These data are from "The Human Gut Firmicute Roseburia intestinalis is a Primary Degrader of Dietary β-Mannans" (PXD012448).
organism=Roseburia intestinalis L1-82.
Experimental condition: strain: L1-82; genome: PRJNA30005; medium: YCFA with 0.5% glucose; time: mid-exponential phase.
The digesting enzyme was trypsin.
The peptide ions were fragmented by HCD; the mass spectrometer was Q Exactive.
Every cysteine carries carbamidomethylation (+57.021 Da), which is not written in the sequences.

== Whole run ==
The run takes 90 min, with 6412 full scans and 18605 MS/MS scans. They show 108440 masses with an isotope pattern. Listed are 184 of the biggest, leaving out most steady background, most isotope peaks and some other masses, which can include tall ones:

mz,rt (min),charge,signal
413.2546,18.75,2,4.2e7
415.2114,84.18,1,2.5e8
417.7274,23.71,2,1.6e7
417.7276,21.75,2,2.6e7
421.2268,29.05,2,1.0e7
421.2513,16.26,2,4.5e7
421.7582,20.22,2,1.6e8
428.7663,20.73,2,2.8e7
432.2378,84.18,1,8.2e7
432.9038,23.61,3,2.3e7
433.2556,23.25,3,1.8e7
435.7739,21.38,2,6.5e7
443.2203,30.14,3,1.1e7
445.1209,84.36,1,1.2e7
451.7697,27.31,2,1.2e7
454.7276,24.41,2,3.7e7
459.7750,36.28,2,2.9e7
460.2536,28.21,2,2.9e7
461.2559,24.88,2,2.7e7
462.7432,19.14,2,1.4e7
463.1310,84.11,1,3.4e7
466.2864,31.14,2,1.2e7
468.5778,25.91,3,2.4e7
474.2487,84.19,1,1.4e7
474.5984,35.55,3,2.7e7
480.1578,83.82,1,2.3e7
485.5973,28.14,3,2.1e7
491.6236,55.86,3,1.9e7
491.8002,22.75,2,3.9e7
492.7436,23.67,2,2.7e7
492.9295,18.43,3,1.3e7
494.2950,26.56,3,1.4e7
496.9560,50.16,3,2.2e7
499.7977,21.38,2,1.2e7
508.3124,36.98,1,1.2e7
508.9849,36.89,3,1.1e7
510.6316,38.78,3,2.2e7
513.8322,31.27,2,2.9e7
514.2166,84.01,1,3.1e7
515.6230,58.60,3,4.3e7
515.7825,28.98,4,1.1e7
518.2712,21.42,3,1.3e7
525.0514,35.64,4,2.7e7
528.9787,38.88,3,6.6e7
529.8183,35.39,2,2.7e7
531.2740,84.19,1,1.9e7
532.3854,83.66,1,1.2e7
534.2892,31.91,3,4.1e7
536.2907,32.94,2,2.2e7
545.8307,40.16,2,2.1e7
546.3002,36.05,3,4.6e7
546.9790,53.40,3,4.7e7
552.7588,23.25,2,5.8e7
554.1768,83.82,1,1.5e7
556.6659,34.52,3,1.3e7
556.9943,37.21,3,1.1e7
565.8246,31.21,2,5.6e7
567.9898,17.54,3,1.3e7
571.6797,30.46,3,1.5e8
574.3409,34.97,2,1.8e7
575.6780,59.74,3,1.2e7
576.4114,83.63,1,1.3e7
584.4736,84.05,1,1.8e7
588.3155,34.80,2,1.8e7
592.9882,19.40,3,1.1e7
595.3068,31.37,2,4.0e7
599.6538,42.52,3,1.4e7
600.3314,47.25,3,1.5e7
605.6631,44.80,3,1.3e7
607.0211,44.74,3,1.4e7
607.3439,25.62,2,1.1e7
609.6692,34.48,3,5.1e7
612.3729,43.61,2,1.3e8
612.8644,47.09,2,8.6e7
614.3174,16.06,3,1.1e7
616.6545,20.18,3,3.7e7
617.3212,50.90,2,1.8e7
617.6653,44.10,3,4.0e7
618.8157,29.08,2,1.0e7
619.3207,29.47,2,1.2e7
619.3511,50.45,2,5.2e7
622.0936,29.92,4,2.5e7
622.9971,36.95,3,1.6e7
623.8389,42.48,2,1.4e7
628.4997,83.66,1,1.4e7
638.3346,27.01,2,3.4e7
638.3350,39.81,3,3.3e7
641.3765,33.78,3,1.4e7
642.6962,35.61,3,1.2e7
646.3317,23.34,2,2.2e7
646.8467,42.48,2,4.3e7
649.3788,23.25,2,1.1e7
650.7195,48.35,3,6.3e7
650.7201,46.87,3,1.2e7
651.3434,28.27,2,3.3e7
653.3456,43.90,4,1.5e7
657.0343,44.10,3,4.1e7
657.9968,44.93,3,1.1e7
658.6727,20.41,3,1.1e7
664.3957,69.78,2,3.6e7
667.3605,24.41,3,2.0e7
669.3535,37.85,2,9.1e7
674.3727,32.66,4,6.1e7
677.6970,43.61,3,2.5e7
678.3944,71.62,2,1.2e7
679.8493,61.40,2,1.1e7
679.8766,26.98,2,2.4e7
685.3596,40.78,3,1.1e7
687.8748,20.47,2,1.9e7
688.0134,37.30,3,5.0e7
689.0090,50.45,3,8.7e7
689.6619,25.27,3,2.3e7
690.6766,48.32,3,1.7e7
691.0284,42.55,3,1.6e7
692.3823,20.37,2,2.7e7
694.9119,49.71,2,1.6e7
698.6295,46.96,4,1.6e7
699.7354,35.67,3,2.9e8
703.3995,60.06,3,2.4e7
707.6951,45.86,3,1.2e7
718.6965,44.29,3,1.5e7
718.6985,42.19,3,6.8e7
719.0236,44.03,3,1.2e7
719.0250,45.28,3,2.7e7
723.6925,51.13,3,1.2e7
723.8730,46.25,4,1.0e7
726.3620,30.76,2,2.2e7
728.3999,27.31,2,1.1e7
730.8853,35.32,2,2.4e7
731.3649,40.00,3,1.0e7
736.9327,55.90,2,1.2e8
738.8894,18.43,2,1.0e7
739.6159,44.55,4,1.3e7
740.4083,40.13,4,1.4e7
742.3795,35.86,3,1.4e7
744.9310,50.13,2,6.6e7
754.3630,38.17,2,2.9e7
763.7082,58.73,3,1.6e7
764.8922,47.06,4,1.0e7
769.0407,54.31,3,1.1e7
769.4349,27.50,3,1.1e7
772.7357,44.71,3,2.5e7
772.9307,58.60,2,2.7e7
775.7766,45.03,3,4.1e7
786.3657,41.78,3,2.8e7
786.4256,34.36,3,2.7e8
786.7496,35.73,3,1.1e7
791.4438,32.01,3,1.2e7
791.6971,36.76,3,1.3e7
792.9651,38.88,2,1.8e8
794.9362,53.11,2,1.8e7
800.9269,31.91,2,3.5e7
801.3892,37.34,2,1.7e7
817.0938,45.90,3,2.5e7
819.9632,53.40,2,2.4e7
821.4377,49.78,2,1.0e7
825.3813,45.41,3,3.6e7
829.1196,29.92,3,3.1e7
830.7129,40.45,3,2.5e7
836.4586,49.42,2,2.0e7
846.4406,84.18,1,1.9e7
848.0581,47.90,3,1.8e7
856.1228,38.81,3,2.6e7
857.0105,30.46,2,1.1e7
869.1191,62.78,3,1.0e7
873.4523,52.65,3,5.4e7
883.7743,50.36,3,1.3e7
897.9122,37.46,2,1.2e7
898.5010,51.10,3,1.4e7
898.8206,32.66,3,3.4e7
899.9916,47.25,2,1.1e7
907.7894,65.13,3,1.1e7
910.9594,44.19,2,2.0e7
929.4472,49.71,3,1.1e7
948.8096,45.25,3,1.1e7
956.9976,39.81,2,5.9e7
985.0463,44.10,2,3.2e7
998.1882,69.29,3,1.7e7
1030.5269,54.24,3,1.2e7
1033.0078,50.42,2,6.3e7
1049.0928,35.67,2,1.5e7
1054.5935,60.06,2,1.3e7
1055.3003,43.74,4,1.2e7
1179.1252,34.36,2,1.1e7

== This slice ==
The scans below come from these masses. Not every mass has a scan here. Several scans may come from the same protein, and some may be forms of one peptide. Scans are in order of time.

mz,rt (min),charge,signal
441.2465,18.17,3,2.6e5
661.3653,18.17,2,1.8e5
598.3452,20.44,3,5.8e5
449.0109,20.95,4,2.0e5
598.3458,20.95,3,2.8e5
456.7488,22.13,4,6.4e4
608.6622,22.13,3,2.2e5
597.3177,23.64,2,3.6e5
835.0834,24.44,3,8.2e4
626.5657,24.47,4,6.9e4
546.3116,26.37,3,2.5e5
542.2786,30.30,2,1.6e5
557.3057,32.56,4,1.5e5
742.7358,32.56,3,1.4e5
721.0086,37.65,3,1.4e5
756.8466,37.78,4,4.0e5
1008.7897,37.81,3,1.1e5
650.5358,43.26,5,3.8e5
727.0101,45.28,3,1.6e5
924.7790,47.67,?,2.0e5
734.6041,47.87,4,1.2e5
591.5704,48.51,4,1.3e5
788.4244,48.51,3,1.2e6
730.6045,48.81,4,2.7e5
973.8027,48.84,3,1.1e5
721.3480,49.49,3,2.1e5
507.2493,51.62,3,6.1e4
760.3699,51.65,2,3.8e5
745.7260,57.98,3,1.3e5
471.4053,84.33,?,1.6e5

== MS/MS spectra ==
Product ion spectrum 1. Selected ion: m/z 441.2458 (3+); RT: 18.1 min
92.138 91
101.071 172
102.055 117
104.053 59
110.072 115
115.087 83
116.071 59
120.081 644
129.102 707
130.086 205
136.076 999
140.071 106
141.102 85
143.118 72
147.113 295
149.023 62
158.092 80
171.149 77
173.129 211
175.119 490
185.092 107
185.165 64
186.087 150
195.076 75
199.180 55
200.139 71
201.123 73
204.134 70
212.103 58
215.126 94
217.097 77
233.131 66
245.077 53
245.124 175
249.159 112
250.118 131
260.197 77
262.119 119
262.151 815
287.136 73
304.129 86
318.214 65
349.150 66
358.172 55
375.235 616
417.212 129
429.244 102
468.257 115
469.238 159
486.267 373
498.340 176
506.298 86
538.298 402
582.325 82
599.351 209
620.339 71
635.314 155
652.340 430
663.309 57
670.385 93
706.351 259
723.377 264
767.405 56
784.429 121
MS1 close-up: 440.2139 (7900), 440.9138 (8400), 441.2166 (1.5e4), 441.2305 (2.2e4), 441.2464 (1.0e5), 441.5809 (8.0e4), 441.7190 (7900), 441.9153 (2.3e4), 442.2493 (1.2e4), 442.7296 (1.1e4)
Match: KATQGLANYISR (99%)
What each peak is: 101.071 imm Q | 136.076 imm Y | 158.092 y1-NH3 | 173.129 internal IS-CO | 175.119 y1 | 186.087 internal QG | 200.139 b2 | 201.123 internal IS | 215.126 b4++ | 245.124 y2-NH3 | 262.151 y2 | 287.136 internal TQG | 349.150 internal ANY | 358.172 internal ATQG | 375.235 y3 | 429.244 b4 | 468.257 b5-H2O | 469.238 b5-NH3 | 486.267 b5 | 538.298 y4 | 582.325 b6-NH3 | 599.351 b6 | 635.314 y5-NH3 | 652.340 y5 | 670.385 b7 | 706.351 y6-NH3 | 723.377 y6 | 767.405 b8-NH3 | 784.429 b8

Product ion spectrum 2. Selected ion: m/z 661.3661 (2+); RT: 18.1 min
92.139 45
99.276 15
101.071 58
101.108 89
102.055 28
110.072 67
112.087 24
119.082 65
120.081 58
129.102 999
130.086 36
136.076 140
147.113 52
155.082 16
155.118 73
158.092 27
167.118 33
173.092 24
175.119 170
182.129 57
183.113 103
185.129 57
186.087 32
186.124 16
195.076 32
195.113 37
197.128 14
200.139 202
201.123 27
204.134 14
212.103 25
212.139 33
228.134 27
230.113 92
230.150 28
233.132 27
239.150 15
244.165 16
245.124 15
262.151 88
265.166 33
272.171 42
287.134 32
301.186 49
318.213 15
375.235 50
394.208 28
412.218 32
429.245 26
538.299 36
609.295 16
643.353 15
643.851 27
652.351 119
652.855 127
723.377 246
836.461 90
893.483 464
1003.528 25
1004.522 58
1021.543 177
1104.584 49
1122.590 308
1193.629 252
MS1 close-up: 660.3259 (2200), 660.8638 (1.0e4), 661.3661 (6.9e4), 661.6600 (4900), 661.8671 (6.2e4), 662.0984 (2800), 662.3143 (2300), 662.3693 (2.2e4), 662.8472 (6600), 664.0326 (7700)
Same neutral mass as scan 1, in a different charge state and at about the same time. Shared peaks include scan 1's b2, b4, y1, y2, y3, y4 and y6.
Match: KATQGLANYISR (99%)
What each peak is: 101.071 imm Q | 101.108 a1 | 112.087 imm R-NH3 | 136.076 imm Y | 155.082 internal AT-H2O | 158.092 y1-NH3 | 173.092 internal AT | 175.119 y1 | 182.129 b2-H2O | 183.113 b2-NH3 | 185.129 internal LA | 186.087 internal QG | 200.139 b2 | 201.123 internal IS | 212.103 internal TQ-H2O | 230.113 internal TQ | 245.124 y2-NH3 | 262.151 y2 | 287.134 internal TQG | 301.186 b3 | 375.235 y3 | 412.218 b4-NH3 | 429.245 b4 | 538.299 y4 | 652.855 precursor-NH3++ | 723.377 y6 | 836.461 y7 | 893.483 y8 | 1003.528 y9-H2O | 1004.522 y9-NH3 | 1021.543 y9 | 1104.584 y10-H2O | 1122.590 y10 | 1193.629 y11

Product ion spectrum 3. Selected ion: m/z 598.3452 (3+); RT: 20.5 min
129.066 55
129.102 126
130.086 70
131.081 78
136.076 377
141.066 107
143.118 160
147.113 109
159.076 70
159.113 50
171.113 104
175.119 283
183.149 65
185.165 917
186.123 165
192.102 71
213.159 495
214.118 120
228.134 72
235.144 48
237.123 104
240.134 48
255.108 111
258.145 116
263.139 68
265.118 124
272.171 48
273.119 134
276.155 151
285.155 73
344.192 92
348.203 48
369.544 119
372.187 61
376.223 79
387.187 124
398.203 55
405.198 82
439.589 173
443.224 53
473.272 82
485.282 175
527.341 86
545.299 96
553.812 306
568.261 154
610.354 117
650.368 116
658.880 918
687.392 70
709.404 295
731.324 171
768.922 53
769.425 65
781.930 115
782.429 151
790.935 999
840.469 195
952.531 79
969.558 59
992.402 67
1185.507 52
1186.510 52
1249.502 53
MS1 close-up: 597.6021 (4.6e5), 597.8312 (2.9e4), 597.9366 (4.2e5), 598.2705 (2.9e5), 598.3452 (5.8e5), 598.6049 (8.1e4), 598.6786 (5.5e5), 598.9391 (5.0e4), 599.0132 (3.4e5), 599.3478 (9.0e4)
Match: IVYTPLHGTGNIPVRR (50%) / IVYTPLHGTGNLPVRR (50%)
These differ only by I and L, which have the same mass.
What each peak is for the leading candidate: 136.076 imm Y | 175.119 y1 | 185.165 a2 | 213.159 b2 | 228.134 internal NI | 235.144 internal VY-CO | 237.123 internal YT-CO | 263.139 internal VY | 265.118 internal YT | 285.155 internal GNI | 348.203 internal PLH | 376.223 b3 | 473.272 y13+++ | 485.282 y9++ | 527.341 y4 | 545.299 y10-NH3++ | 553.812 y10++ | 610.354 y11++ | 650.368 y12-NH3++ | 658.880 y12++ | 709.404 y13++ | 781.930 y14-H2O++ | 782.429 y14-NH3++ | 790.935 y14++ | 840.469 y15++ | 952.531 y9-NH3 | 969.558 y9
Probably mixed in: GTNVAVGAENM[Oxidation]YYEEK, charge 3, m/z 597.60; its peaks: 147.113 y1 | 159.076 b2 | 273.119 b3 | 276.155 y2 | 372.187 b4 | 405.198 y3 | 443.224 b5 | 568.261 y4 | 731.324 y5 | 992.402 y7 | 1249.502 y10

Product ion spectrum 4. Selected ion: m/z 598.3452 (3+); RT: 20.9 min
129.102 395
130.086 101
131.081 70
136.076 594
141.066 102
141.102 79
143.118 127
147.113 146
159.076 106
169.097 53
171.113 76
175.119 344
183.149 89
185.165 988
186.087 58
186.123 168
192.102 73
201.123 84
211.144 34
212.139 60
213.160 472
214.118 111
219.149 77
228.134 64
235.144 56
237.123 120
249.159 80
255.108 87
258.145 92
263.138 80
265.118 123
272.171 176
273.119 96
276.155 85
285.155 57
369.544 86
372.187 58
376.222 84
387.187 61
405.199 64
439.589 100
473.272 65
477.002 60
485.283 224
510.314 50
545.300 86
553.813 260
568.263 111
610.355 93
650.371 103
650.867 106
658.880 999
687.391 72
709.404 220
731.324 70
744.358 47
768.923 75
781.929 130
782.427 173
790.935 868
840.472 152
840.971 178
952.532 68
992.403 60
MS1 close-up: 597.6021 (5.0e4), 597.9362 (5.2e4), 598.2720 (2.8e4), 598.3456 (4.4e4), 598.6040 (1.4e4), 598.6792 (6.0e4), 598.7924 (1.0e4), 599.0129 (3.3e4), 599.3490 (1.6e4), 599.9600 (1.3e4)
Match: IVYTPLHGTGNIPVRR (50%) / IVYTPLHGTGNLPVRR (50%)
These differ only by I and L, which have the same mass.
What each peak is for the leading candidate: 136.076 imm Y | 175.119 y1 | 183.149 internal PL-CO | 185.165 a2 | 211.144 internal PL | 213.160 b2 | 228.134 internal NI | 235.144 internal VY-CO | 237.123 internal YT-CO | 263.138 internal VY | 265.118 internal YT | 285.155 internal GNI | 376.222 b3 | 473.272 y13+++ | 485.283 y9++ | 510.314 y4-NH3 | 545.300 y10-NH3++ | 553.813 y10++ | 610.355 y11++ | 650.371 y12-NH3++ | 650.867 y12-NH3++ iso1 | 658.880 y12++ | 709.404 y13++ | 781.929 y14-H2O++ | 782.427 y14-NH3++ | 790.935 y14++ | 840.472 y15++ | 840.971 y15++ iso1 | 952.532 y9-NH3
Probably mixed in: GTNVAVGAENM[Oxidation]YYEEK, charge 3, m/z 597.60; its peaks: 147.113 y1 | 159.076 b2 | 273.119 b3 | 276.155 y2 | 372.187 b4 | 405.199 y3 | 568.263 y4 | 731.324 y5 | 992.403 y7

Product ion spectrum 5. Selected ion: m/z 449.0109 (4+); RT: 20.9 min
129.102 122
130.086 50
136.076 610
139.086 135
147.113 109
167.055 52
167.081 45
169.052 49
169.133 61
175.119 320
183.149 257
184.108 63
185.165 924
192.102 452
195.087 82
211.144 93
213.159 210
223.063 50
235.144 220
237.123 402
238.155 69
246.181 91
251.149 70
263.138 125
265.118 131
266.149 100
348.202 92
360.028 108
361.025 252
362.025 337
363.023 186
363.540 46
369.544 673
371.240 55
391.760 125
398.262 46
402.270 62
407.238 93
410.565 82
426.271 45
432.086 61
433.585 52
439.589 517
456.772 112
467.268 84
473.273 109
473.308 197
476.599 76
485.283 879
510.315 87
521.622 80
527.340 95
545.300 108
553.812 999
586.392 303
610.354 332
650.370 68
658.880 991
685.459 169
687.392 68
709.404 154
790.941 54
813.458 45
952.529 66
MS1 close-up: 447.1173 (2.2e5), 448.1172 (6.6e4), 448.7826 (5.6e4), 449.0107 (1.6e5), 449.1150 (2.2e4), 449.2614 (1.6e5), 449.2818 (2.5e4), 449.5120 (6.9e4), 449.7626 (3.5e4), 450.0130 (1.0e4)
Match: IVYTPLHGTGNIPVRR (50%) / IVYTPLHGTGNLPVRR (50%)
These differ only by I and L, which have the same mass.
What each peak is for the leading candidate: 136.076 imm Y | 175.119 y1 | 183.149 internal PL-CO | 185.165 a2 | 195.087 internal HG | 211.144 internal PL | 213.159 b2 | 235.144 internal VY-CO | 237.123 internal YT-CO | 251.149 internal LH | 263.138 internal VY | 265.118 internal YT | 348.202 internal PLH | 369.544 y10+++ | 407.238 y11+++ | 439.589 y12+++ | 456.772 y8++ | 473.273 y13+++ | 485.283 y9++ | 510.315 y4-NH3 | 527.340 y4 | 545.300 y10-NH3++ | 553.812 y10++ | 610.354 y11++ | 650.370 y12-NH3++ | 658.880 y12++ | 709.404 y13++ | 790.941 y14++ | 952.529 y9-NH3

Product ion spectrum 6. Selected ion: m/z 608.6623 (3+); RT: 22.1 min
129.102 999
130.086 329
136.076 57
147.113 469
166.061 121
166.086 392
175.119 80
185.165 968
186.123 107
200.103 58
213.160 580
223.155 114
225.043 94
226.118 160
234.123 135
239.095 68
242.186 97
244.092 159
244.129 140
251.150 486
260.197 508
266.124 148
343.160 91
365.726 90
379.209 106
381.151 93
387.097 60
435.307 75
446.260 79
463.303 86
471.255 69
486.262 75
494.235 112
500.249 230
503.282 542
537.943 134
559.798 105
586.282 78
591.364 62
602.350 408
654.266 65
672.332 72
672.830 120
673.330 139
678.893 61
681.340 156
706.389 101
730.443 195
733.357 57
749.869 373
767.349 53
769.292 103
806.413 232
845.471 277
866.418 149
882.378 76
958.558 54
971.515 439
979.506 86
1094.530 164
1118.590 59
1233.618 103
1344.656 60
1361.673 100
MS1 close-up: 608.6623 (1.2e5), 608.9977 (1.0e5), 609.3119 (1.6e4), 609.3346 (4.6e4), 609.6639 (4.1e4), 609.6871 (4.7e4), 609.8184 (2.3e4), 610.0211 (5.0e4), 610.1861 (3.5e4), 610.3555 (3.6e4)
Match: LVLHQDCIDKVGGELK (99%)
What each peak is: 129.102 y1-H2O | 130.086 y1-NH3 | 147.113 y1 | 185.165 a2 | 213.160 b2 | 223.155 internal LH-CO | 242.186 y2-H2O | 244.092 internal QD | 244.129 internal DK | 251.150 internal LH | 260.197 y2 | 266.124 internal HQ | 343.160 internal VGGE | 365.726 y7++ | 379.209 internal LHQ | 381.151 internal HQD | 435.307 a4 | 446.260 y4 | 463.303 b4 | 494.235 internal LHQD | 500.249 y13+++ | 503.282 y5 | 537.943 y14+++ | 559.798 y10++ | 591.364 b5 | 602.350 y6 | 672.332 y12-H2O++ | 672.830 y12-NH3++ | 673.330 y12-NH3++ iso1 | 681.340 y12++ | 706.389 b6 | 730.443 y7 | 749.869 y13++ | 806.413 y14++ | 845.471 y8 | 866.418 b7 | 958.558 y9 | 979.506 b8 | 1094.530 b9 | 1118.590 y10 | 1233.618 y11 | 1344.656 y12-NH3 | 1361.673 y12

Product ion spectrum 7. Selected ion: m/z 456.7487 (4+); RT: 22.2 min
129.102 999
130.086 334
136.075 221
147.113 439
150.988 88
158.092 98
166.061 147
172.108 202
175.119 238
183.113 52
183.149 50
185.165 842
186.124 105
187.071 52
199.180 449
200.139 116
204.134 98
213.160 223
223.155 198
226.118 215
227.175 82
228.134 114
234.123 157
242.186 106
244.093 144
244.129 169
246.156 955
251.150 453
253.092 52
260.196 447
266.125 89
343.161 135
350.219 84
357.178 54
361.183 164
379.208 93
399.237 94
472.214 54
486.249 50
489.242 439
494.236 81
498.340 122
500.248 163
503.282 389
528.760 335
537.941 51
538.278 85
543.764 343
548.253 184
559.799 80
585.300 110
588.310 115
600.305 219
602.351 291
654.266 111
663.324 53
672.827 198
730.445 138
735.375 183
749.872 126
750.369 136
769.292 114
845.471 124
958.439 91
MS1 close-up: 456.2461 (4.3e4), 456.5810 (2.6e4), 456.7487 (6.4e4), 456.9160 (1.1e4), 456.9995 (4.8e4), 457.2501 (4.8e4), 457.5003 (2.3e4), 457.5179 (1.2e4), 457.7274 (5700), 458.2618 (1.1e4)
The same neutral mass as scan 6, at another charge and at about the same time. Shared peaks include scan 6's y5, y6, y7, y8, y10++, y13++, y13+++ and y14+++.
Match: LVLHQDCIDKVGGELK (99%)
What each peak is: 129.102 y1-H2O | 130.086 y1-NH3 | 147.113 y1 | 185.165 a2 | 213.160 b2 | 242.186 y2-H2O | 244.093 internal GGE | 260.196 y2 | 343.161 internal VGGE | 350.219 internal VLH | 357.178 internal GGEL | 379.208 internal LHQ | 494.236 internal LHQD | 500.248 y13+++ | 503.282 y5 | 537.941 y14+++ | 538.278 y14+++ iso1 | 559.799 y10++ | 602.351 y6 | 672.827 y12-NH3++ | 730.445 y7 | 749.872 y13++ | 750.369 y13++ iso1 | 845.471 y8

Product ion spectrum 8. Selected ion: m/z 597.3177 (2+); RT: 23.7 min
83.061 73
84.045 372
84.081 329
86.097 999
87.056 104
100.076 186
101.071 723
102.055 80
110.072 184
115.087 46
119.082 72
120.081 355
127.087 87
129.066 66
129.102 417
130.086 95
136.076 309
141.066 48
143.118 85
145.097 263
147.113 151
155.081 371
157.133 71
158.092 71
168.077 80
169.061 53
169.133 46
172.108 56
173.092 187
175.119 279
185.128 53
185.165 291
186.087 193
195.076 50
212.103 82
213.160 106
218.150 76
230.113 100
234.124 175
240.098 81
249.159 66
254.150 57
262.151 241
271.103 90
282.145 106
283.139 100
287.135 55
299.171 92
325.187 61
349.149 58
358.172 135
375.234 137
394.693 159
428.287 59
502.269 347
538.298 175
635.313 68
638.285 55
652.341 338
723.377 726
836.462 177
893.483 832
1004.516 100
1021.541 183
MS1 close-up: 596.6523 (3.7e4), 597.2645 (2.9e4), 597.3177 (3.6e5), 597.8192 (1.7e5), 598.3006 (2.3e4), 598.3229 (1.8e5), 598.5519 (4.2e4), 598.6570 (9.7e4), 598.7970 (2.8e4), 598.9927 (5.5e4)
Compared with scan 1, the neutral mass is about 128.09 Da lighter. Recurring here: that scan's y1, y2, y3, y4, y5 and y6. Shifted by that mass: that scan's b5 to 358.172 (b4 here).
Match: ATQGLANYISR (99%)
What each peak is: 84.045 imm Q-NH3 | 86.097 imm L/I | 87.056 imm N | 101.071 imm Q | 136.076 imm Y | 145.097 a2 | 155.081 b2-H2O | 157.133 internal LA-CO | 158.092 y1-NH3 | 173.092 b2 | 175.119 y1 | 185.128 internal LA | 186.087 internal QG | 212.103 internal TQ-H2O | 230.113 internal TQ | 262.151 y2 | 283.139 b3-H2O | 287.135 internal TQG | 299.171 internal QGL | 349.149 internal ANY | 358.172 b4 | 375.234 y3 | 502.269 y9-H2O++ | 538.298 y4 | 635.313 y5-NH3 | 652.341 y5 | 723.377 y6 | 836.462 y7 | 893.483 y8 | 1004.516 y9-NH3 | 1021.541 y9

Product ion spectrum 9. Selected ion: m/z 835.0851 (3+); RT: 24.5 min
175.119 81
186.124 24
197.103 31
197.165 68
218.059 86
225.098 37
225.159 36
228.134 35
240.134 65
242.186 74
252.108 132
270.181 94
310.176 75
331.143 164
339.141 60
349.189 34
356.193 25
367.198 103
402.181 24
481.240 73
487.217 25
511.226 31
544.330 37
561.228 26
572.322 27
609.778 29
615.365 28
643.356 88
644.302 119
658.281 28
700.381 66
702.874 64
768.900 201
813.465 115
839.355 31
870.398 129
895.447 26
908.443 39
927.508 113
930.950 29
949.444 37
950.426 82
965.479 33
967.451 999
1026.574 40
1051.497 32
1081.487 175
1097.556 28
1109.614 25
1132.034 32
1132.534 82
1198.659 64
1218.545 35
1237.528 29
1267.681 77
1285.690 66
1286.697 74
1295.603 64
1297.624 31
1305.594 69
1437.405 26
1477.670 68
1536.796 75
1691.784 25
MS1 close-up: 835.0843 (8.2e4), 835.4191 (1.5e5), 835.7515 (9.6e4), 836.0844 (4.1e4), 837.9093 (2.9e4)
Match: KLGCIAGINVTASHNPPEYNGYK (99%)
What each peak is: 197.103 internal SH-CO | 218.059 internal GC | 225.098 internal SH | 225.159 b2-NH3 | 228.134 internal IN | 242.186 b2 | 252.108 internal HN | 310.176 y2 | 331.143 internal LGC | 339.141 internal SHN | 349.189 y3-H2O | 356.193 internal AGIN | 367.198 y3 | 402.181 internal GCIA | 481.240 y4 | 487.217 internal PPEY | 544.330 a5 | 561.228 internal PEYNG | 572.322 b5 | 609.778 y10++ | 615.365 a6 | 643.356 b6 | 644.302 y5 | 658.281 internal PPEYNG | 700.381 b7 | 702.874 b14-H2O++ | 768.900 b15++ | 813.465 b8 | 870.398 y7 | 927.508 b9 | 930.950 y17++ | 949.444 y8-H2O | 950.426 y8-NH3 | 967.451 y8 | 1026.574 b10 | 1081.487 y9 | 1109.614 b11-H2O | 1198.659 b12 | 1218.545 y10 | 1267.681 b13-H2O | 1285.690 b13 | 1286.697 b13 iso1 | 1305.594 y11 | 1477.670 y13 | 1536.796 b15

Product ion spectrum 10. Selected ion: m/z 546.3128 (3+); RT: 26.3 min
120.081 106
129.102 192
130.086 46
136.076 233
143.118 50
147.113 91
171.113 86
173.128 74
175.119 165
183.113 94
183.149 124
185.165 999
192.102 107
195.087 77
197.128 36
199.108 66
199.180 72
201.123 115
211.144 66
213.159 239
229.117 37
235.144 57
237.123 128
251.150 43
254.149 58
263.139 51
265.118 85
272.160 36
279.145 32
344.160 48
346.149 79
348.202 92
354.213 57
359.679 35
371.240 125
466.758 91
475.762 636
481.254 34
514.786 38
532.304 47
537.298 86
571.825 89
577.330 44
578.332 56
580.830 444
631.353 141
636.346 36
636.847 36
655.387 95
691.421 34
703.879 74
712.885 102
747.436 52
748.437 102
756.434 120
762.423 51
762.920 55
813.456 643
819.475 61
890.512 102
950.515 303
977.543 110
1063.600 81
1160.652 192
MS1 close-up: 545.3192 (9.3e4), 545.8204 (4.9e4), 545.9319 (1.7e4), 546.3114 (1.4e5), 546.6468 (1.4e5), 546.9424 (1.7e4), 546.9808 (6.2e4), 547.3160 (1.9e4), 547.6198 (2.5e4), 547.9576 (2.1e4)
Match: IVYTPLHGTGNIPVR (50%) / IVYTPLHGTGNLPVR (50%)
These differ only by I and L, which have the same mass.
What each peak is for the leading candidate: 136.076 imm Y | 171.113 internal TP-CO | 175.119 y1 | 183.149 internal PL-CO | 185.165 a2 | 195.087 internal HG | 197.128 internal PV | 199.108 internal TP | 211.144 internal PL | 213.159 b2 | 235.144 internal VY-CO | 237.123 internal YT-CO | 251.150 internal LH | 263.139 internal VY | 265.118 internal YT | 348.202 internal PLH | 354.213 y3-NH3 | 371.240 y3 | 466.758 y9-H2O++ | 475.762 y9++ | 532.304 y10++ | 571.825 y11-H2O++ | 580.830 y11++ | 631.353 y12++ | 655.387 y6 | 703.879 y13-H2O++ | 712.885 y13++ | 756.434 y7 | 762.423 y14++ | 762.920 y14++ iso1 | 813.456 y8 | 950.515 y9 | 1063.600 y10 | 1160.652 y11

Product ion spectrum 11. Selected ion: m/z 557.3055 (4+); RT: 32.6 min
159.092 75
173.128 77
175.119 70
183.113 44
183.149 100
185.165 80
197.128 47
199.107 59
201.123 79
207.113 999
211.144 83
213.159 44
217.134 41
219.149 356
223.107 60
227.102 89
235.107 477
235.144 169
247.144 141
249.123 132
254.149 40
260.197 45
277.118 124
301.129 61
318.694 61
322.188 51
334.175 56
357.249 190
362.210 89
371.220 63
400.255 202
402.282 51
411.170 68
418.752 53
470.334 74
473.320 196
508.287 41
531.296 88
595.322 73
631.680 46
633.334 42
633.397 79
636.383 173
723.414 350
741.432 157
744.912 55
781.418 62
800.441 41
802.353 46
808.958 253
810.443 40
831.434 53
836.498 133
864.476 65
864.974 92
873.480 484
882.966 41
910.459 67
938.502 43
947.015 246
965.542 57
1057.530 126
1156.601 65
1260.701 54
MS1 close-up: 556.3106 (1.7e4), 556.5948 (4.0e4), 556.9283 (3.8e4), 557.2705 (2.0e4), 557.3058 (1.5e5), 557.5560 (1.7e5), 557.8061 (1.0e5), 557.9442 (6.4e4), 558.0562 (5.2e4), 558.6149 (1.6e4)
Match: AYVFESLRPTPELSYAVRK (99%)
What each peak is: 173.128 internal SL-CO | 183.113 internal SL-H2O | 199.107 internal PT | 201.123 internal SL | 207.113 a2 | 219.149 internal VF-CO | 227.102 internal PE | 235.107 b2 | 247.144 internal VF | 249.123 internal FE-CO | 277.118 internal FE | 318.694 y5++ | 334.175 b3 | 362.210 y6++ | 402.282 y3 | 418.752 y7++ | 473.320 y4 | 631.680 y16+++ | 636.383 y5 | 723.414 y6 | 800.441 y14-NH3++ | 808.958 y14++ | 836.498 y7 | 864.476 y15-H2O++ | 864.974 y15-NH3++ | 873.480 y15++ | 938.502 y16-NH3++ | 947.015 y16++ | 965.542 y8 | 1260.701 y11

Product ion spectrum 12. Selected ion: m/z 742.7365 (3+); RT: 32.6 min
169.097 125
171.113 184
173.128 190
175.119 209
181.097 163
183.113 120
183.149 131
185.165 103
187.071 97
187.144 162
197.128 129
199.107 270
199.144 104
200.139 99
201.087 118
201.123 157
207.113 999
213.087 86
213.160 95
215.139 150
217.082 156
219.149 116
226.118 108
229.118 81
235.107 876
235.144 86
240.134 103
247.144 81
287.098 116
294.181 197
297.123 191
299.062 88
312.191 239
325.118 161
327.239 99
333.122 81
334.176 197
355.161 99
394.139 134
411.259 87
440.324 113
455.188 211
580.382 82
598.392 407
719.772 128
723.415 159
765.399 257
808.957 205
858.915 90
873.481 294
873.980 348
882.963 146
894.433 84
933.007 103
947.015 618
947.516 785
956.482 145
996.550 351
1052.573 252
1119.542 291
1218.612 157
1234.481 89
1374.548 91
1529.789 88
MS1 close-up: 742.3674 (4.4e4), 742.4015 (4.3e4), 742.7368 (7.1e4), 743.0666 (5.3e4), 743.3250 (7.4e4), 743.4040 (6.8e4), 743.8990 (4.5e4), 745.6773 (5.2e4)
Same neutral mass as scan 11, in a different charge state and at about the same time. Recurring here: scan 11's b2, b3, y6, y14++, y15++ and y16++.
Match: AYVFESLRPTPELSYAVRK (90%)
What each peak is: 207.113 a2 | 235.107 b2 | 334.176 b3 | 723.415 y6 | 808.957 y14++ | 873.481 y15++ | 873.980 y15++ iso1 | 947.015 y16++ | 947.516 y16++ iso1 | 996.550 y17++

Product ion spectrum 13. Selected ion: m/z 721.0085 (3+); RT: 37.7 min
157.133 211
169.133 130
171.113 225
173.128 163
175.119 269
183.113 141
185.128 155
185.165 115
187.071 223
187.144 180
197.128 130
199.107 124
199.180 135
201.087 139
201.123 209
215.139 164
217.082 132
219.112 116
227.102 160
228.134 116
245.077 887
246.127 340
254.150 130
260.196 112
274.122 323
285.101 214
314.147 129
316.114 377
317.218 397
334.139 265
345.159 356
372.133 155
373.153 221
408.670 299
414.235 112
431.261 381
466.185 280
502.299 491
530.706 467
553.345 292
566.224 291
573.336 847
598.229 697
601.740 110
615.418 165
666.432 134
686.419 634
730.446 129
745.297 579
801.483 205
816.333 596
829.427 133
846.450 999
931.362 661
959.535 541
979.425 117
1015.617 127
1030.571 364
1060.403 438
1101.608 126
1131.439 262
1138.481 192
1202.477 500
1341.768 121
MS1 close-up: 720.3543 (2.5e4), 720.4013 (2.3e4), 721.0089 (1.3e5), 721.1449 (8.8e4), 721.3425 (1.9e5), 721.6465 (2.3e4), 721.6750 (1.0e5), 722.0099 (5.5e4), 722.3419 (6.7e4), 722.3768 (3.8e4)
Match: HM[Oxidation]SPEFADEAALCLAANGIK (99%)
What each peak is: 157.133 internal AL-CO | 171.113 internal GI | 185.128 internal AL | 187.071 internal AD | 199.107 internal PE-CO | 201.087 internal EA | 217.082 internal DE-CO | 219.112 internal FA | 227.102 internal PE | 245.077 internal DE | 246.127 internal LC-CO | 260.196 y2 | 274.122 internal LC | 285.101 b2 | 314.147 internal AANG | 316.114 internal ADE | 317.218 y3 | 334.139 internal FAD | 345.159 internal ALC | 372.133 b3 | 373.153 b6++ | 408.670 b7++ | 414.235 y4-NH3 | 431.261 y4 | 466.185 b8++ | 502.299 y5 | 530.706 b9++ | 566.224 b10++ | 573.336 y6 | 598.229 b5 | 601.740 b11++ | 686.419 y7 | 745.297 b6 | 816.333 b7 | 829.427 y8-NH3 | 846.450 y8 | 931.362 b8 | 959.535 y9 | 1030.571 y10 | 1060.403 b9 | 1101.608 y11 | 1131.439 b10 | 1138.481 b11-CH4SO | 1202.477 b11
Probably mixed in: SRIPVINAGDGGHQHPTQTLADLLTIR, charge 4, m/z 720.89; its peaks: 175.119 y1 | 553.345 b5 | 615.418 y5 | 666.432 b6 | 730.446 y6 | 801.483 y7 | 1015.617 y9 | 1341.768 y12

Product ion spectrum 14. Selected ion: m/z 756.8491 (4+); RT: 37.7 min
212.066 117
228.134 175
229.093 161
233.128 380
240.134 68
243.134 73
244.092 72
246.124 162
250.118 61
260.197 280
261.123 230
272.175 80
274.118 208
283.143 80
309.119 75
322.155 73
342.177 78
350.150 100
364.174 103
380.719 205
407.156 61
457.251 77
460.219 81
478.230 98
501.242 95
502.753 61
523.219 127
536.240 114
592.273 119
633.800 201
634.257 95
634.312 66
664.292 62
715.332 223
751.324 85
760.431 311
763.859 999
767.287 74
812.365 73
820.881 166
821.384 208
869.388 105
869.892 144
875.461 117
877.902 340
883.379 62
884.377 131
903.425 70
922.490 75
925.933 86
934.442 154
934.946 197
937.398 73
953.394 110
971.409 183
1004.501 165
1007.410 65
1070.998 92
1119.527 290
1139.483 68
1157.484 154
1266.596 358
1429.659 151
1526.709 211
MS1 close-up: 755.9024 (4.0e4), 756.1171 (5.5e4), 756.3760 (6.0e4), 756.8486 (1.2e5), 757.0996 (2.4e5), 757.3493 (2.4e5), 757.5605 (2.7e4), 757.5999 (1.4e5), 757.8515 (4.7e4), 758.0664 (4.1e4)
Match: GYKENYESWLNNPYFDEDTRNELK (99%)
What each peak is: 228.134 internal LN | 229.093 internal NN | 233.128 internal PY-CO | 243.134 internal EL | 244.092 internal EN | 246.124 internal SW-CO | 260.197 y2 | 261.123 internal PY | 274.118 internal SW | 342.177 internal LNN | 380.719 y6++ | 407.156 internal ENY | 460.219 b4-H2O | 478.230 b4 | 501.242 internal SWLN | 502.753 y8++ | 523.219 internal PYFD | 592.273 b5 | 633.800 y10++ | 715.332 y11++ | 760.431 y6 | 763.859 y12++ | 767.287 internal PYFDED | 812.365 y13-NH3++ | 820.881 y13++ | 821.384 y13++ iso1 | 869.388 y14-NH3++ | 869.892 y14-NH3++ iso1 | 875.461 y7 | 877.902 y14++ | 884.377 b7 | 925.933 y15-NH3++ | 934.442 y15++ | 934.946 y15++ iso1 | 953.394 b8-H2O | 971.409 b8 | 1004.501 y8 | 1070.998 y17++ | 1119.527 y9 | 1139.483 b9-H2O | 1157.484 b9 | 1266.596 y10 | 1429.659 y11 | 1526.709 y12

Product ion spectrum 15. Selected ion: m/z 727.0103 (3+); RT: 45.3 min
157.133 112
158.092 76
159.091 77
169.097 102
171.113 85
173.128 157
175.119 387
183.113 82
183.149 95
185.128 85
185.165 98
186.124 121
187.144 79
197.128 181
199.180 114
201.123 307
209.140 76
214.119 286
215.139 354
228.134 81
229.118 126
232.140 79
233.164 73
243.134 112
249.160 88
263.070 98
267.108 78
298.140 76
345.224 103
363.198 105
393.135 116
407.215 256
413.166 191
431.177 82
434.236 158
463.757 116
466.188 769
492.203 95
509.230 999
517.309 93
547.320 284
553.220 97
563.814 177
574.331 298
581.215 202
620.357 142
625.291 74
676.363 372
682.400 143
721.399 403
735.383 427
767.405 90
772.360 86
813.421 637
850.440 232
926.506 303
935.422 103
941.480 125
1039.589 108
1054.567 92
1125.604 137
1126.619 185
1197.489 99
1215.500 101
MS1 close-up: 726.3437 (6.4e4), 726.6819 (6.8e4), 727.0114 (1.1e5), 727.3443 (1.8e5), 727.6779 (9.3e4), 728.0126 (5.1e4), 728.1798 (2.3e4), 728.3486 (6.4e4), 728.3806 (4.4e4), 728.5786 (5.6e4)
Match: EIEDRFYM[Oxidation]DLEFGTAGLR isolated at M+1 (90%)
What each peak is: 158.092 y1-NH3 | 175.119 y1 | 215.139 a2 | 243.134 b2 | 345.224 y3 | 517.309 y5 | 574.331 y6 | 625.291 b5-H2O | 721.399 y7 | 772.360 b6-H2O | 850.440 y8 | 935.422 b7-H2O | 1197.489 b9-H2O | 1215.500 b9

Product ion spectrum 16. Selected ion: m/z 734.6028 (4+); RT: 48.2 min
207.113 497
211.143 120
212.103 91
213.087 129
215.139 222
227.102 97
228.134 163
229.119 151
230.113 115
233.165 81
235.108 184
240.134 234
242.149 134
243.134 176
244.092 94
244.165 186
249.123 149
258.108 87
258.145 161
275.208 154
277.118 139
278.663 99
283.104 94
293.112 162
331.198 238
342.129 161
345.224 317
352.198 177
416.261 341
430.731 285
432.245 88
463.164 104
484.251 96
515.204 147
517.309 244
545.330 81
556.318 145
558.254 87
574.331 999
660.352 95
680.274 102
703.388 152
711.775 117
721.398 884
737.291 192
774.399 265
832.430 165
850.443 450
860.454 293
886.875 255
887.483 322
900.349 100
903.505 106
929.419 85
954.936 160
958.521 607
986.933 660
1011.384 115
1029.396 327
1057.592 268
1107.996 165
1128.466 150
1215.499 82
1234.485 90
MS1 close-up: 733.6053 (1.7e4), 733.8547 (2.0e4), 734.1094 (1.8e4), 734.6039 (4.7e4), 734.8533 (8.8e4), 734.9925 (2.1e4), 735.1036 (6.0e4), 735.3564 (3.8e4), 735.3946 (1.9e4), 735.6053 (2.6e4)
Match: SIEGNEKEIEDRFYM[Oxidation]DLEFGTAGLR (90%)
What each peak is: 212.103 internal GTA-H2O | 230.113 internal GTA | 242.149 internal AGL | 278.663 y6-H2O++ | 345.224 y3 | 352.198 y7-H2O++ | 416.261 y4 | 517.309 y5 | 556.318 y6-H2O | 574.331 y6 | 703.388 y7-H2O | 721.398 y7 | 832.430 y8-H2O | 850.443 y8 | 929.419 b15++ | 986.933 b16++ | 1107.996 b18++

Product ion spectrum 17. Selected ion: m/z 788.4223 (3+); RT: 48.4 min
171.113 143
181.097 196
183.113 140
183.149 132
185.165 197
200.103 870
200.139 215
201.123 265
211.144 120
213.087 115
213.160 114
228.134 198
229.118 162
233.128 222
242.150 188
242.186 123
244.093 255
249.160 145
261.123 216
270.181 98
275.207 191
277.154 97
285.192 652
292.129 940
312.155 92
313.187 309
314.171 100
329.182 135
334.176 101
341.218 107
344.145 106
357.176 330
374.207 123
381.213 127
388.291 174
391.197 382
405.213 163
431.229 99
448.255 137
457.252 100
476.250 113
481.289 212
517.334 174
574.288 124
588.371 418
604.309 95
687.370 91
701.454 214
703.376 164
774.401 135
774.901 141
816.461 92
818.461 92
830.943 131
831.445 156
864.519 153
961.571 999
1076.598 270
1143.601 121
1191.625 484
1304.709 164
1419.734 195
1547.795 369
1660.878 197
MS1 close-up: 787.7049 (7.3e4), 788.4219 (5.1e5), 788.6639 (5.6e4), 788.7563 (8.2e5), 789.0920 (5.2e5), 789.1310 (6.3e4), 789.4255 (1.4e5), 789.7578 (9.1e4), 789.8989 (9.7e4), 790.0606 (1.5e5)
Match: AAGLYQVIGADIDDPYIAELKK (99%)
What each peak is: 171.113 internal GL | 185.165 internal VI-CO | 200.103 b3 | 200.139 internal QV-CO | 201.123 internal DI-CO | 213.087 internal DP | 213.160 internal VI | 228.134 internal QV | 229.118 internal DI | 233.128 internal PY-CO | 242.150 internal AGL | 242.186 internal LK | 244.093 internal GAD | 249.160 internal LY-CO | 261.123 internal PY | 270.181 internal VIG | 275.207 y2 | 277.154 internal LY | 285.192 a4 | 292.129 internal YQ | 313.187 b4 | 314.171 internal IAE | 334.176 internal GLY | 341.218 internal QVI | 344.145 internal DID | 357.176 internal IGAD | 374.207 internal PYI | 388.291 y3 | 391.197 internal YQV | 405.213 internal LYQ | 448.255 a5 | 476.250 b5 | 481.289 y8++ | 517.334 y4 | 574.288 internal PYIAE | 588.371 y5 | 604.309 b6 | 687.370 internal PYIAEL | 701.454 y6 | 703.376 b7 | 774.401 y14++ | 774.901 y14++ iso1 | 816.461 b8 | 830.943 y15++ | 831.445 y15++ iso1 | 864.519 y7 | 961.571 y8 | 1076.598 y9 | 1191.625 y10 | 1304.709 y11 | 1419.734 y12 | 1547.795 y14 | 1660.878 y15

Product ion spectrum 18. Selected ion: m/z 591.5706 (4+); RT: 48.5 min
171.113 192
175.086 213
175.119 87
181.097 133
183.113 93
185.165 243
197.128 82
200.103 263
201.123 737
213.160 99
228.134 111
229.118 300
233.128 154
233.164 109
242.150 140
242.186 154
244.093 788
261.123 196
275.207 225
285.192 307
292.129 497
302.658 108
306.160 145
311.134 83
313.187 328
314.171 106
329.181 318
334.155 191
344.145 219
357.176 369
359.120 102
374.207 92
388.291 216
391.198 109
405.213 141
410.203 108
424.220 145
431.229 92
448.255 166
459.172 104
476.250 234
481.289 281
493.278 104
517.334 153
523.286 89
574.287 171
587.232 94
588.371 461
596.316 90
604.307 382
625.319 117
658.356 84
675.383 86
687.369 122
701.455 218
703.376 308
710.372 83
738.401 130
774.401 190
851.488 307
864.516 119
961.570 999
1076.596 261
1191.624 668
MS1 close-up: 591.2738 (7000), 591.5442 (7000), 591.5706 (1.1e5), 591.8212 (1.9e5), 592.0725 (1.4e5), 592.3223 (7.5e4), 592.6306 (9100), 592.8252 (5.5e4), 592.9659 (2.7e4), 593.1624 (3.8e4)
Same neutral mass as scan 17, at another charge and at about the same time. Shared peaks include scan 17's y5, y6, y7, y8, y8++, y9, y10 and y14++.
Match: AAGLYQVIGADIDDPYIAELKK (99%)
What each peak is: 200.103 b3 | 242.150 internal AGL | 244.093 internal GAD | 275.207 y2 | 285.192 a4 | 313.187 b4 | 314.171 internal IAE | 344.145 internal DID | 357.176 internal IGAD | 374.207 internal PYI | 388.291 y3 | 391.198 internal YQV | 405.213 internal LYQ | 448.255 a5 | 459.172 internal DIDD | 476.250 b5 | 481.289 y8++ | 517.334 y4 | 574.287 internal PYIAE | 588.371 y5 | 596.316 y10++ | 604.307 b6 | 675.383 a7 | 687.369 internal PYIAEL | 701.455 y6 | 703.376 b7 | 710.372 y12++ | 774.401 y14++ | 864.516 y7 | 961.570 y8 | 1076.596 y9 | 1191.624 y10

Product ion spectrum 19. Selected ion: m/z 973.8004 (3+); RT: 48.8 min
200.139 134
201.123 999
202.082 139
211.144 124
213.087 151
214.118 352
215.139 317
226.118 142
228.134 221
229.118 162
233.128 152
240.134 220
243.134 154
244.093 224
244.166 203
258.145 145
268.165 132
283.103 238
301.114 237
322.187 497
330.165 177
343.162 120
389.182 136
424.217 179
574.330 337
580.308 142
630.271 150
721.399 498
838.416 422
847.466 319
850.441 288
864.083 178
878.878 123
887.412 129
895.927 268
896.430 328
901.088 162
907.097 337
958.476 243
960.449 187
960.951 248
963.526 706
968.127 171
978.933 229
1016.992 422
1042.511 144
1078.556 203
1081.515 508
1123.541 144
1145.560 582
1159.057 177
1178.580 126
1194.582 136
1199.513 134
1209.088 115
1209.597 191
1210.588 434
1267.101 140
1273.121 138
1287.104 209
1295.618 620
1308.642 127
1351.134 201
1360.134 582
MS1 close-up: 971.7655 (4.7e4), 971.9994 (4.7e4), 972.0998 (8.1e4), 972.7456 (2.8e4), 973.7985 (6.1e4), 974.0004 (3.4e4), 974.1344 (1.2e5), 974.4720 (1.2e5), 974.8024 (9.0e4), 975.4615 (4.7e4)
Against scan 16, the neutral mass is about 16.00 Da lighter. Shared peaks include scan 16's y6, y7 and y8. Shifted by that mass, divided by the ion's charge: that scan's b16++ to 978.933.
Match: SIEGNEKEIEDRFYMDLEFGTAGLR (99%)
What each peak is: 201.123 b2 | 215.139 internal IE-CO | 229.118 internal DL | 240.134 internal EK-H2O | 243.134 internal IE | 244.093 internal NE | 258.145 internal EK | 283.103 internal EGN-H2O | 301.114 internal EGN | 330.165 b3 | 574.330 y6 | 630.271 b6 | 721.399 y7 | 838.416 y14++ | 850.441 y8 | 864.083 y22+++ | 887.412 b8 | 895.927 y15++ | 896.430 y15++ iso1 | 907.097 y23+++ | 960.449 y16++ | 960.951 y16++ iso1 | 963.526 y9 | 968.127 precursor-NH3+++ | 978.933 b16++ | 1016.992 y17++ | 1078.556 y10 | 1081.515 y18++ | 1145.560 y19++ | 1209.597 y11 | 1267.101 y21++ | 1287.104 y22-NH3++ | 1295.618 y22++ | 1351.134 y23-H2O++ | 1360.134 y23++

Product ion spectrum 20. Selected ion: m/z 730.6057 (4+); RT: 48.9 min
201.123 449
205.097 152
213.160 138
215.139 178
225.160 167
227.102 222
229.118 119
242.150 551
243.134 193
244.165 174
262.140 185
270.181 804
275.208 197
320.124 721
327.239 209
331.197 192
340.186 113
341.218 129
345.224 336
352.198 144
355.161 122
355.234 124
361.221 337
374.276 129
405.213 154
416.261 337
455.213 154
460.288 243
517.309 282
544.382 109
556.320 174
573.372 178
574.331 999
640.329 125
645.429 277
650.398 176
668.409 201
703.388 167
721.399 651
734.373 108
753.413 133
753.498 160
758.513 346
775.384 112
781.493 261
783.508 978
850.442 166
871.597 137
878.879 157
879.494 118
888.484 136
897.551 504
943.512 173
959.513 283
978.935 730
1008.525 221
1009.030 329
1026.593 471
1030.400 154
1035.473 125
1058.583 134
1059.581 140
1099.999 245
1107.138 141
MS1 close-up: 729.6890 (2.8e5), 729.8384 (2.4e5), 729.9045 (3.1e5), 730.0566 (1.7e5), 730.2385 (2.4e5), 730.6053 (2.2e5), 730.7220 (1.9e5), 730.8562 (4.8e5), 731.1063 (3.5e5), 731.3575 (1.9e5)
Same neutral mass as scan 19, at another charge and at about the same time. The peaks in common include that scan's b2, b16++, y6, y7 and y8.
Match: SIEGNEKEIEDRFYMDLEFGTAGLR (90%)
What each peak is: 201.123 b2 | 242.150 internal AGL | 345.224 y3 | 352.198 y7-H2O++ | 416.261 y4 | 517.309 y5 | 556.320 y6-H2O | 574.331 y6 | 703.388 y7-H2O | 721.399 y7 | 850.442 y8 | 978.935 b16++ | 1035.473 b17++ | 1099.999 b18++

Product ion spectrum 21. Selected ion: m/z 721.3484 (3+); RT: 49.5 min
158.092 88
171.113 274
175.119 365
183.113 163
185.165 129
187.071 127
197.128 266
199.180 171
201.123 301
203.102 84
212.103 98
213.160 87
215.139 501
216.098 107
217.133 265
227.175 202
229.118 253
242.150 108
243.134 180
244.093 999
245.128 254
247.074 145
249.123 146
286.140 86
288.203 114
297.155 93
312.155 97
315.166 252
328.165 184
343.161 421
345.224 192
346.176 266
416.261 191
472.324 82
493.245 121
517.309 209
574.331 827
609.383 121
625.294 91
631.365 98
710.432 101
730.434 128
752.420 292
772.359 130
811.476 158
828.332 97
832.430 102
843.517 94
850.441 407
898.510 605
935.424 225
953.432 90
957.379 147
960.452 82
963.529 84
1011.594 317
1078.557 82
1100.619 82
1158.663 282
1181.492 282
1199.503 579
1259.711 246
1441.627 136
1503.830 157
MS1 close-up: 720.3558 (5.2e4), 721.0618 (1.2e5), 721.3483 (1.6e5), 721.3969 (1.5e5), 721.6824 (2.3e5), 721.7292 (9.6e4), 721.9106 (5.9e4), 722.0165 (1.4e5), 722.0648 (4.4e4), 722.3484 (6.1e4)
Against scan 19, this peptide measures about 757.36 Da lighter. Recurring here: scan 19's y6, y8, y9, y10 and y16++.
Match: EIEDRFYMDLEFGTAGLR (99%)
What each peak is: 158.092 y1-NH3 | 175.119 y1 | 215.139 a2 | 242.150 internal AGL | 243.134 b2 | 288.203 y2 | 345.224 y3 | 416.261 y4 | 517.309 y5 | 574.331 y6 | 625.294 b5-H2O | 772.359 b6-H2O | 832.430 y8-H2O | 850.441 y8 | 935.424 b7-H2O | 953.432 b7 | 960.452 y16++ | 963.529 y9 | 1078.557 y10 | 1181.492 b9-H2O | 1199.503 b9 | 1441.627 b11

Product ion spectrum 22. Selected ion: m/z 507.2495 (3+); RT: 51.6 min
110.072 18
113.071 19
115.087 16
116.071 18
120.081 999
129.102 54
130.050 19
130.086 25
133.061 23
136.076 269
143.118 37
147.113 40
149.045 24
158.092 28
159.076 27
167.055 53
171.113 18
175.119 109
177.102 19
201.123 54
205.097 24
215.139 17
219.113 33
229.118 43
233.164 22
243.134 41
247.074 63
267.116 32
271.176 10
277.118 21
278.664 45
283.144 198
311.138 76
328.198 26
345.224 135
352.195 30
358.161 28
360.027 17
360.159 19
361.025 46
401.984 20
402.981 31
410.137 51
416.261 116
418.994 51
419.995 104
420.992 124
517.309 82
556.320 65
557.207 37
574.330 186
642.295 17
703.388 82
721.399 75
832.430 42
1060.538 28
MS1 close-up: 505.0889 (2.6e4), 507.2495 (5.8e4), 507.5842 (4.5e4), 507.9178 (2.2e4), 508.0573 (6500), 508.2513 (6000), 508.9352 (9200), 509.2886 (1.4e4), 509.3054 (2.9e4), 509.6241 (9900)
Against scan 21, the neutral mass is about 642.30 Da lighter. The peaks in common include scan 21's y1, y3, y4, y5 and y6. Moved by the same mass: scan 21's b7 to 311.138 (b2 here), b9 to 557.207 (b4 here).
Match: FYMDLEFGTAGLR (99%)
What each peak is: 120.081 imm F | 136.076 imm Y | 143.118 internal GL-CO | 158.092 y1-NH3 | 159.076 internal GT | 171.113 internal GL | 175.119 y1 | 177.102 internal FG-CO | 201.123 internal DL-CO | 205.097 internal FG | 215.139 internal LE-CO | 229.118 internal DL | 243.134 internal LE | 247.074 internal MD | 271.176 y2-NH3 | 277.118 internal EF | 278.664 y6-H2O++ | 283.144 a2 | 311.138 b2 | 328.198 y3-NH3 | 345.224 y3 | 352.195 y7-H2O++ | 358.161 internal DLE | 360.159 internal MDL | 410.137 internal YMD | 416.261 y4 | 517.309 y5 | 556.320 y6-H2O | 557.207 b4 | 574.330 y6 | 703.388 y7-H2O | 721.399 y7 | 832.430 y8-H2O | 1060.538 y10-H2O

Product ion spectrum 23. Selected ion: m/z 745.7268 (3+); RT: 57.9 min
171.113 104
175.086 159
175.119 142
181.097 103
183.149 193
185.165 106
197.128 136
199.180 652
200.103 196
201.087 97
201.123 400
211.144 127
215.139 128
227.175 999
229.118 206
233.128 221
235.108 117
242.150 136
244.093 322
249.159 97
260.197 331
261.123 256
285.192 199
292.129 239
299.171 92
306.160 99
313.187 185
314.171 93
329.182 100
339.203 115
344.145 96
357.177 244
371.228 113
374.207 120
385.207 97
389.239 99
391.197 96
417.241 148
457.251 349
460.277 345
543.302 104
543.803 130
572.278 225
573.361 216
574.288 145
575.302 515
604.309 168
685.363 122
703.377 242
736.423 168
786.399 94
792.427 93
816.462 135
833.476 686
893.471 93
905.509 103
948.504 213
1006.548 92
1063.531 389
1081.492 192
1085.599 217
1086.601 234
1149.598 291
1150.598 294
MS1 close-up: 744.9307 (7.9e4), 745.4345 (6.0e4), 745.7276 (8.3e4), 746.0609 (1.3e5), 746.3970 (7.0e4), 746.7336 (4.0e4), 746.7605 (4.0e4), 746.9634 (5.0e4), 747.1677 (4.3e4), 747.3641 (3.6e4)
Compared with scan 17, the neutral mass is about 128.09 Da lighter. Shared peaks include that scan's b3, b4, b6, b7 and b8. Moved by the same mass: that scan's y3 to 260.197 (y2 here), y4 to 389.239 (y3 here), y5 to 460.277 (y4 here), y6 to 573.361 (y5 here), y7 to 736.423 (y6 here).
Match: AAGLYQVIGADIDDPYIAELK (99%)
What each peak is: 200.103 b3 | 242.150 internal AGL | 244.093 internal GAD | 260.197 y2 | 285.192 a4 | 313.187 b4 | 314.171 internal IAE | 344.145 internal DID | 357.177 internal IGAD | 371.228 y3-H2O | 374.207 internal PYI | 389.239 y3 | 391.197 internal YQV | 417.241 y7++ | 460.277 y4 | 573.361 y5 | 574.288 internal PYIAE | 604.309 b6 | 685.363 b7-H2O | 703.377 b7 | 736.423 y6 | 816.462 b8 | 833.476 y7 | 948.504 y8 | 1063.531 y9

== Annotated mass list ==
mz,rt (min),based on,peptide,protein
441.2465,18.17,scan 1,KATQGLANYISR,Phosphoglucomutase (C7G8F2)
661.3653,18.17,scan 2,KATQGLANYISR,Phosphoglucomutase (C7G8F2)
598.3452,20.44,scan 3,IVYTPLHGTGNIPVRR (I or L uncertain),Phosphoglucomutase (C7G8F2)
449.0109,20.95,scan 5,IVYTPLHGTGNIPVRR (I or L uncertain),Phosphoglucomutase (C7G8F2)
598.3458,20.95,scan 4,IVYTPLHGTGNIPVRR (I or L uncertain),Phosphoglucomutase (C7G8F2)
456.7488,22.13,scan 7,LVLHQDCIDKVGGELK,Phosphoglucomutase (C7G8F2)
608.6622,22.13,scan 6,LVLHQDCIDKVGGELK,Phosphoglucomutase (C7G8F2)
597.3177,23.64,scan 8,ATQGLANYISR,Phosphoglucomutase (C7G8F2)
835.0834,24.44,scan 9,KLGCIAGINVTASHNPPEYNGYK,Phosphoglucomutase (C7G8F2)
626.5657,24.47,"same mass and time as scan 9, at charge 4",KLGCIAGINVTASHNPPEYNGYK,Phosphoglucomutase (C7G8F2)
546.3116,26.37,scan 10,IVYTPLHGTGNIPVR (I or L uncertain),Phosphoglucomutase (C7G8F2)
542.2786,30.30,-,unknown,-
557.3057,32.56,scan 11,AYVFESLRPTPELSYAVRK,Phosphoglucomutase (C7G8F2)
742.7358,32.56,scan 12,AYVFESLRPTPELSYAVRK,Phosphoglucomutase (C7G8F2)
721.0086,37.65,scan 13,HM[Oxidation]SPEFADEAALCLAANGIK,Phosphoglucomutase (C7G8F2)
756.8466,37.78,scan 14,GYKENYESWLNNPYFDEDTRNELK,Phosphoglucomutase (C7G8F2)
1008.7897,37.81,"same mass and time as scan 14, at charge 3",GYKENYESWLNNPYFDEDTRNELK,Phosphoglucomutase (C7G8F2)
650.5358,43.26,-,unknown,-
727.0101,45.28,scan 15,EIEDRFYM[Oxidation]DLEFGTAGLR isolated at M+1,Phosphoglucomutase (C7G8F2)
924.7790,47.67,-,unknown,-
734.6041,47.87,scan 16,SIEGNEKEIEDRFYM[Oxidation]DLEFGTAGLR,Phosphoglucomutase (C7G8F2)
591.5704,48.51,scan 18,AAGLYQVIGADIDDPYIAELKK,Phosphoglucomutase (C7G8F2)
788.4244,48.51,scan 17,AAGLYQVIGADIDDPYIAELKK,Phosphoglucomutase (C7G8F2)
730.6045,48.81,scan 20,SIEGNEKEIEDRFYMDLEFGTAGLR,Phosphoglucomutase (C7G8F2)
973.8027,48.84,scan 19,SIEGNEKEIEDRFYMDLEFGTAGLR,Phosphoglucomutase (C7G8F2)
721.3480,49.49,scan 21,EIEDRFYMDLEFGTAGLR,Phosphoglucomutase (C7G8F2)
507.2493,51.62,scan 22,FYMDLEFGTAGLR,Phosphoglucomutase (C7G8F2)
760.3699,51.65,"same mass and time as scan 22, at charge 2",FYMDLEFGTAGLR,Phosphoglucomutase (C7G8F2)
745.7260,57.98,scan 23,AAGLYQVIGADIDDPYIAELK,Phosphoglucomutase (C7G8F2)
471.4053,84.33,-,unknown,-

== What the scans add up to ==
- Scans 1, 2, 3, 4, 5, 6, 7, 8, 9, 10, 11, 12, 13, 14, 15, 16, 17, 18, 19, 20, 21, 22 and 23: 14 peptides of Phosphoglucomutase (pgcA_2, C7G8F2). These scans cover residues 2-50, 67-78, 94-154 and 194-247 of its 578 residues.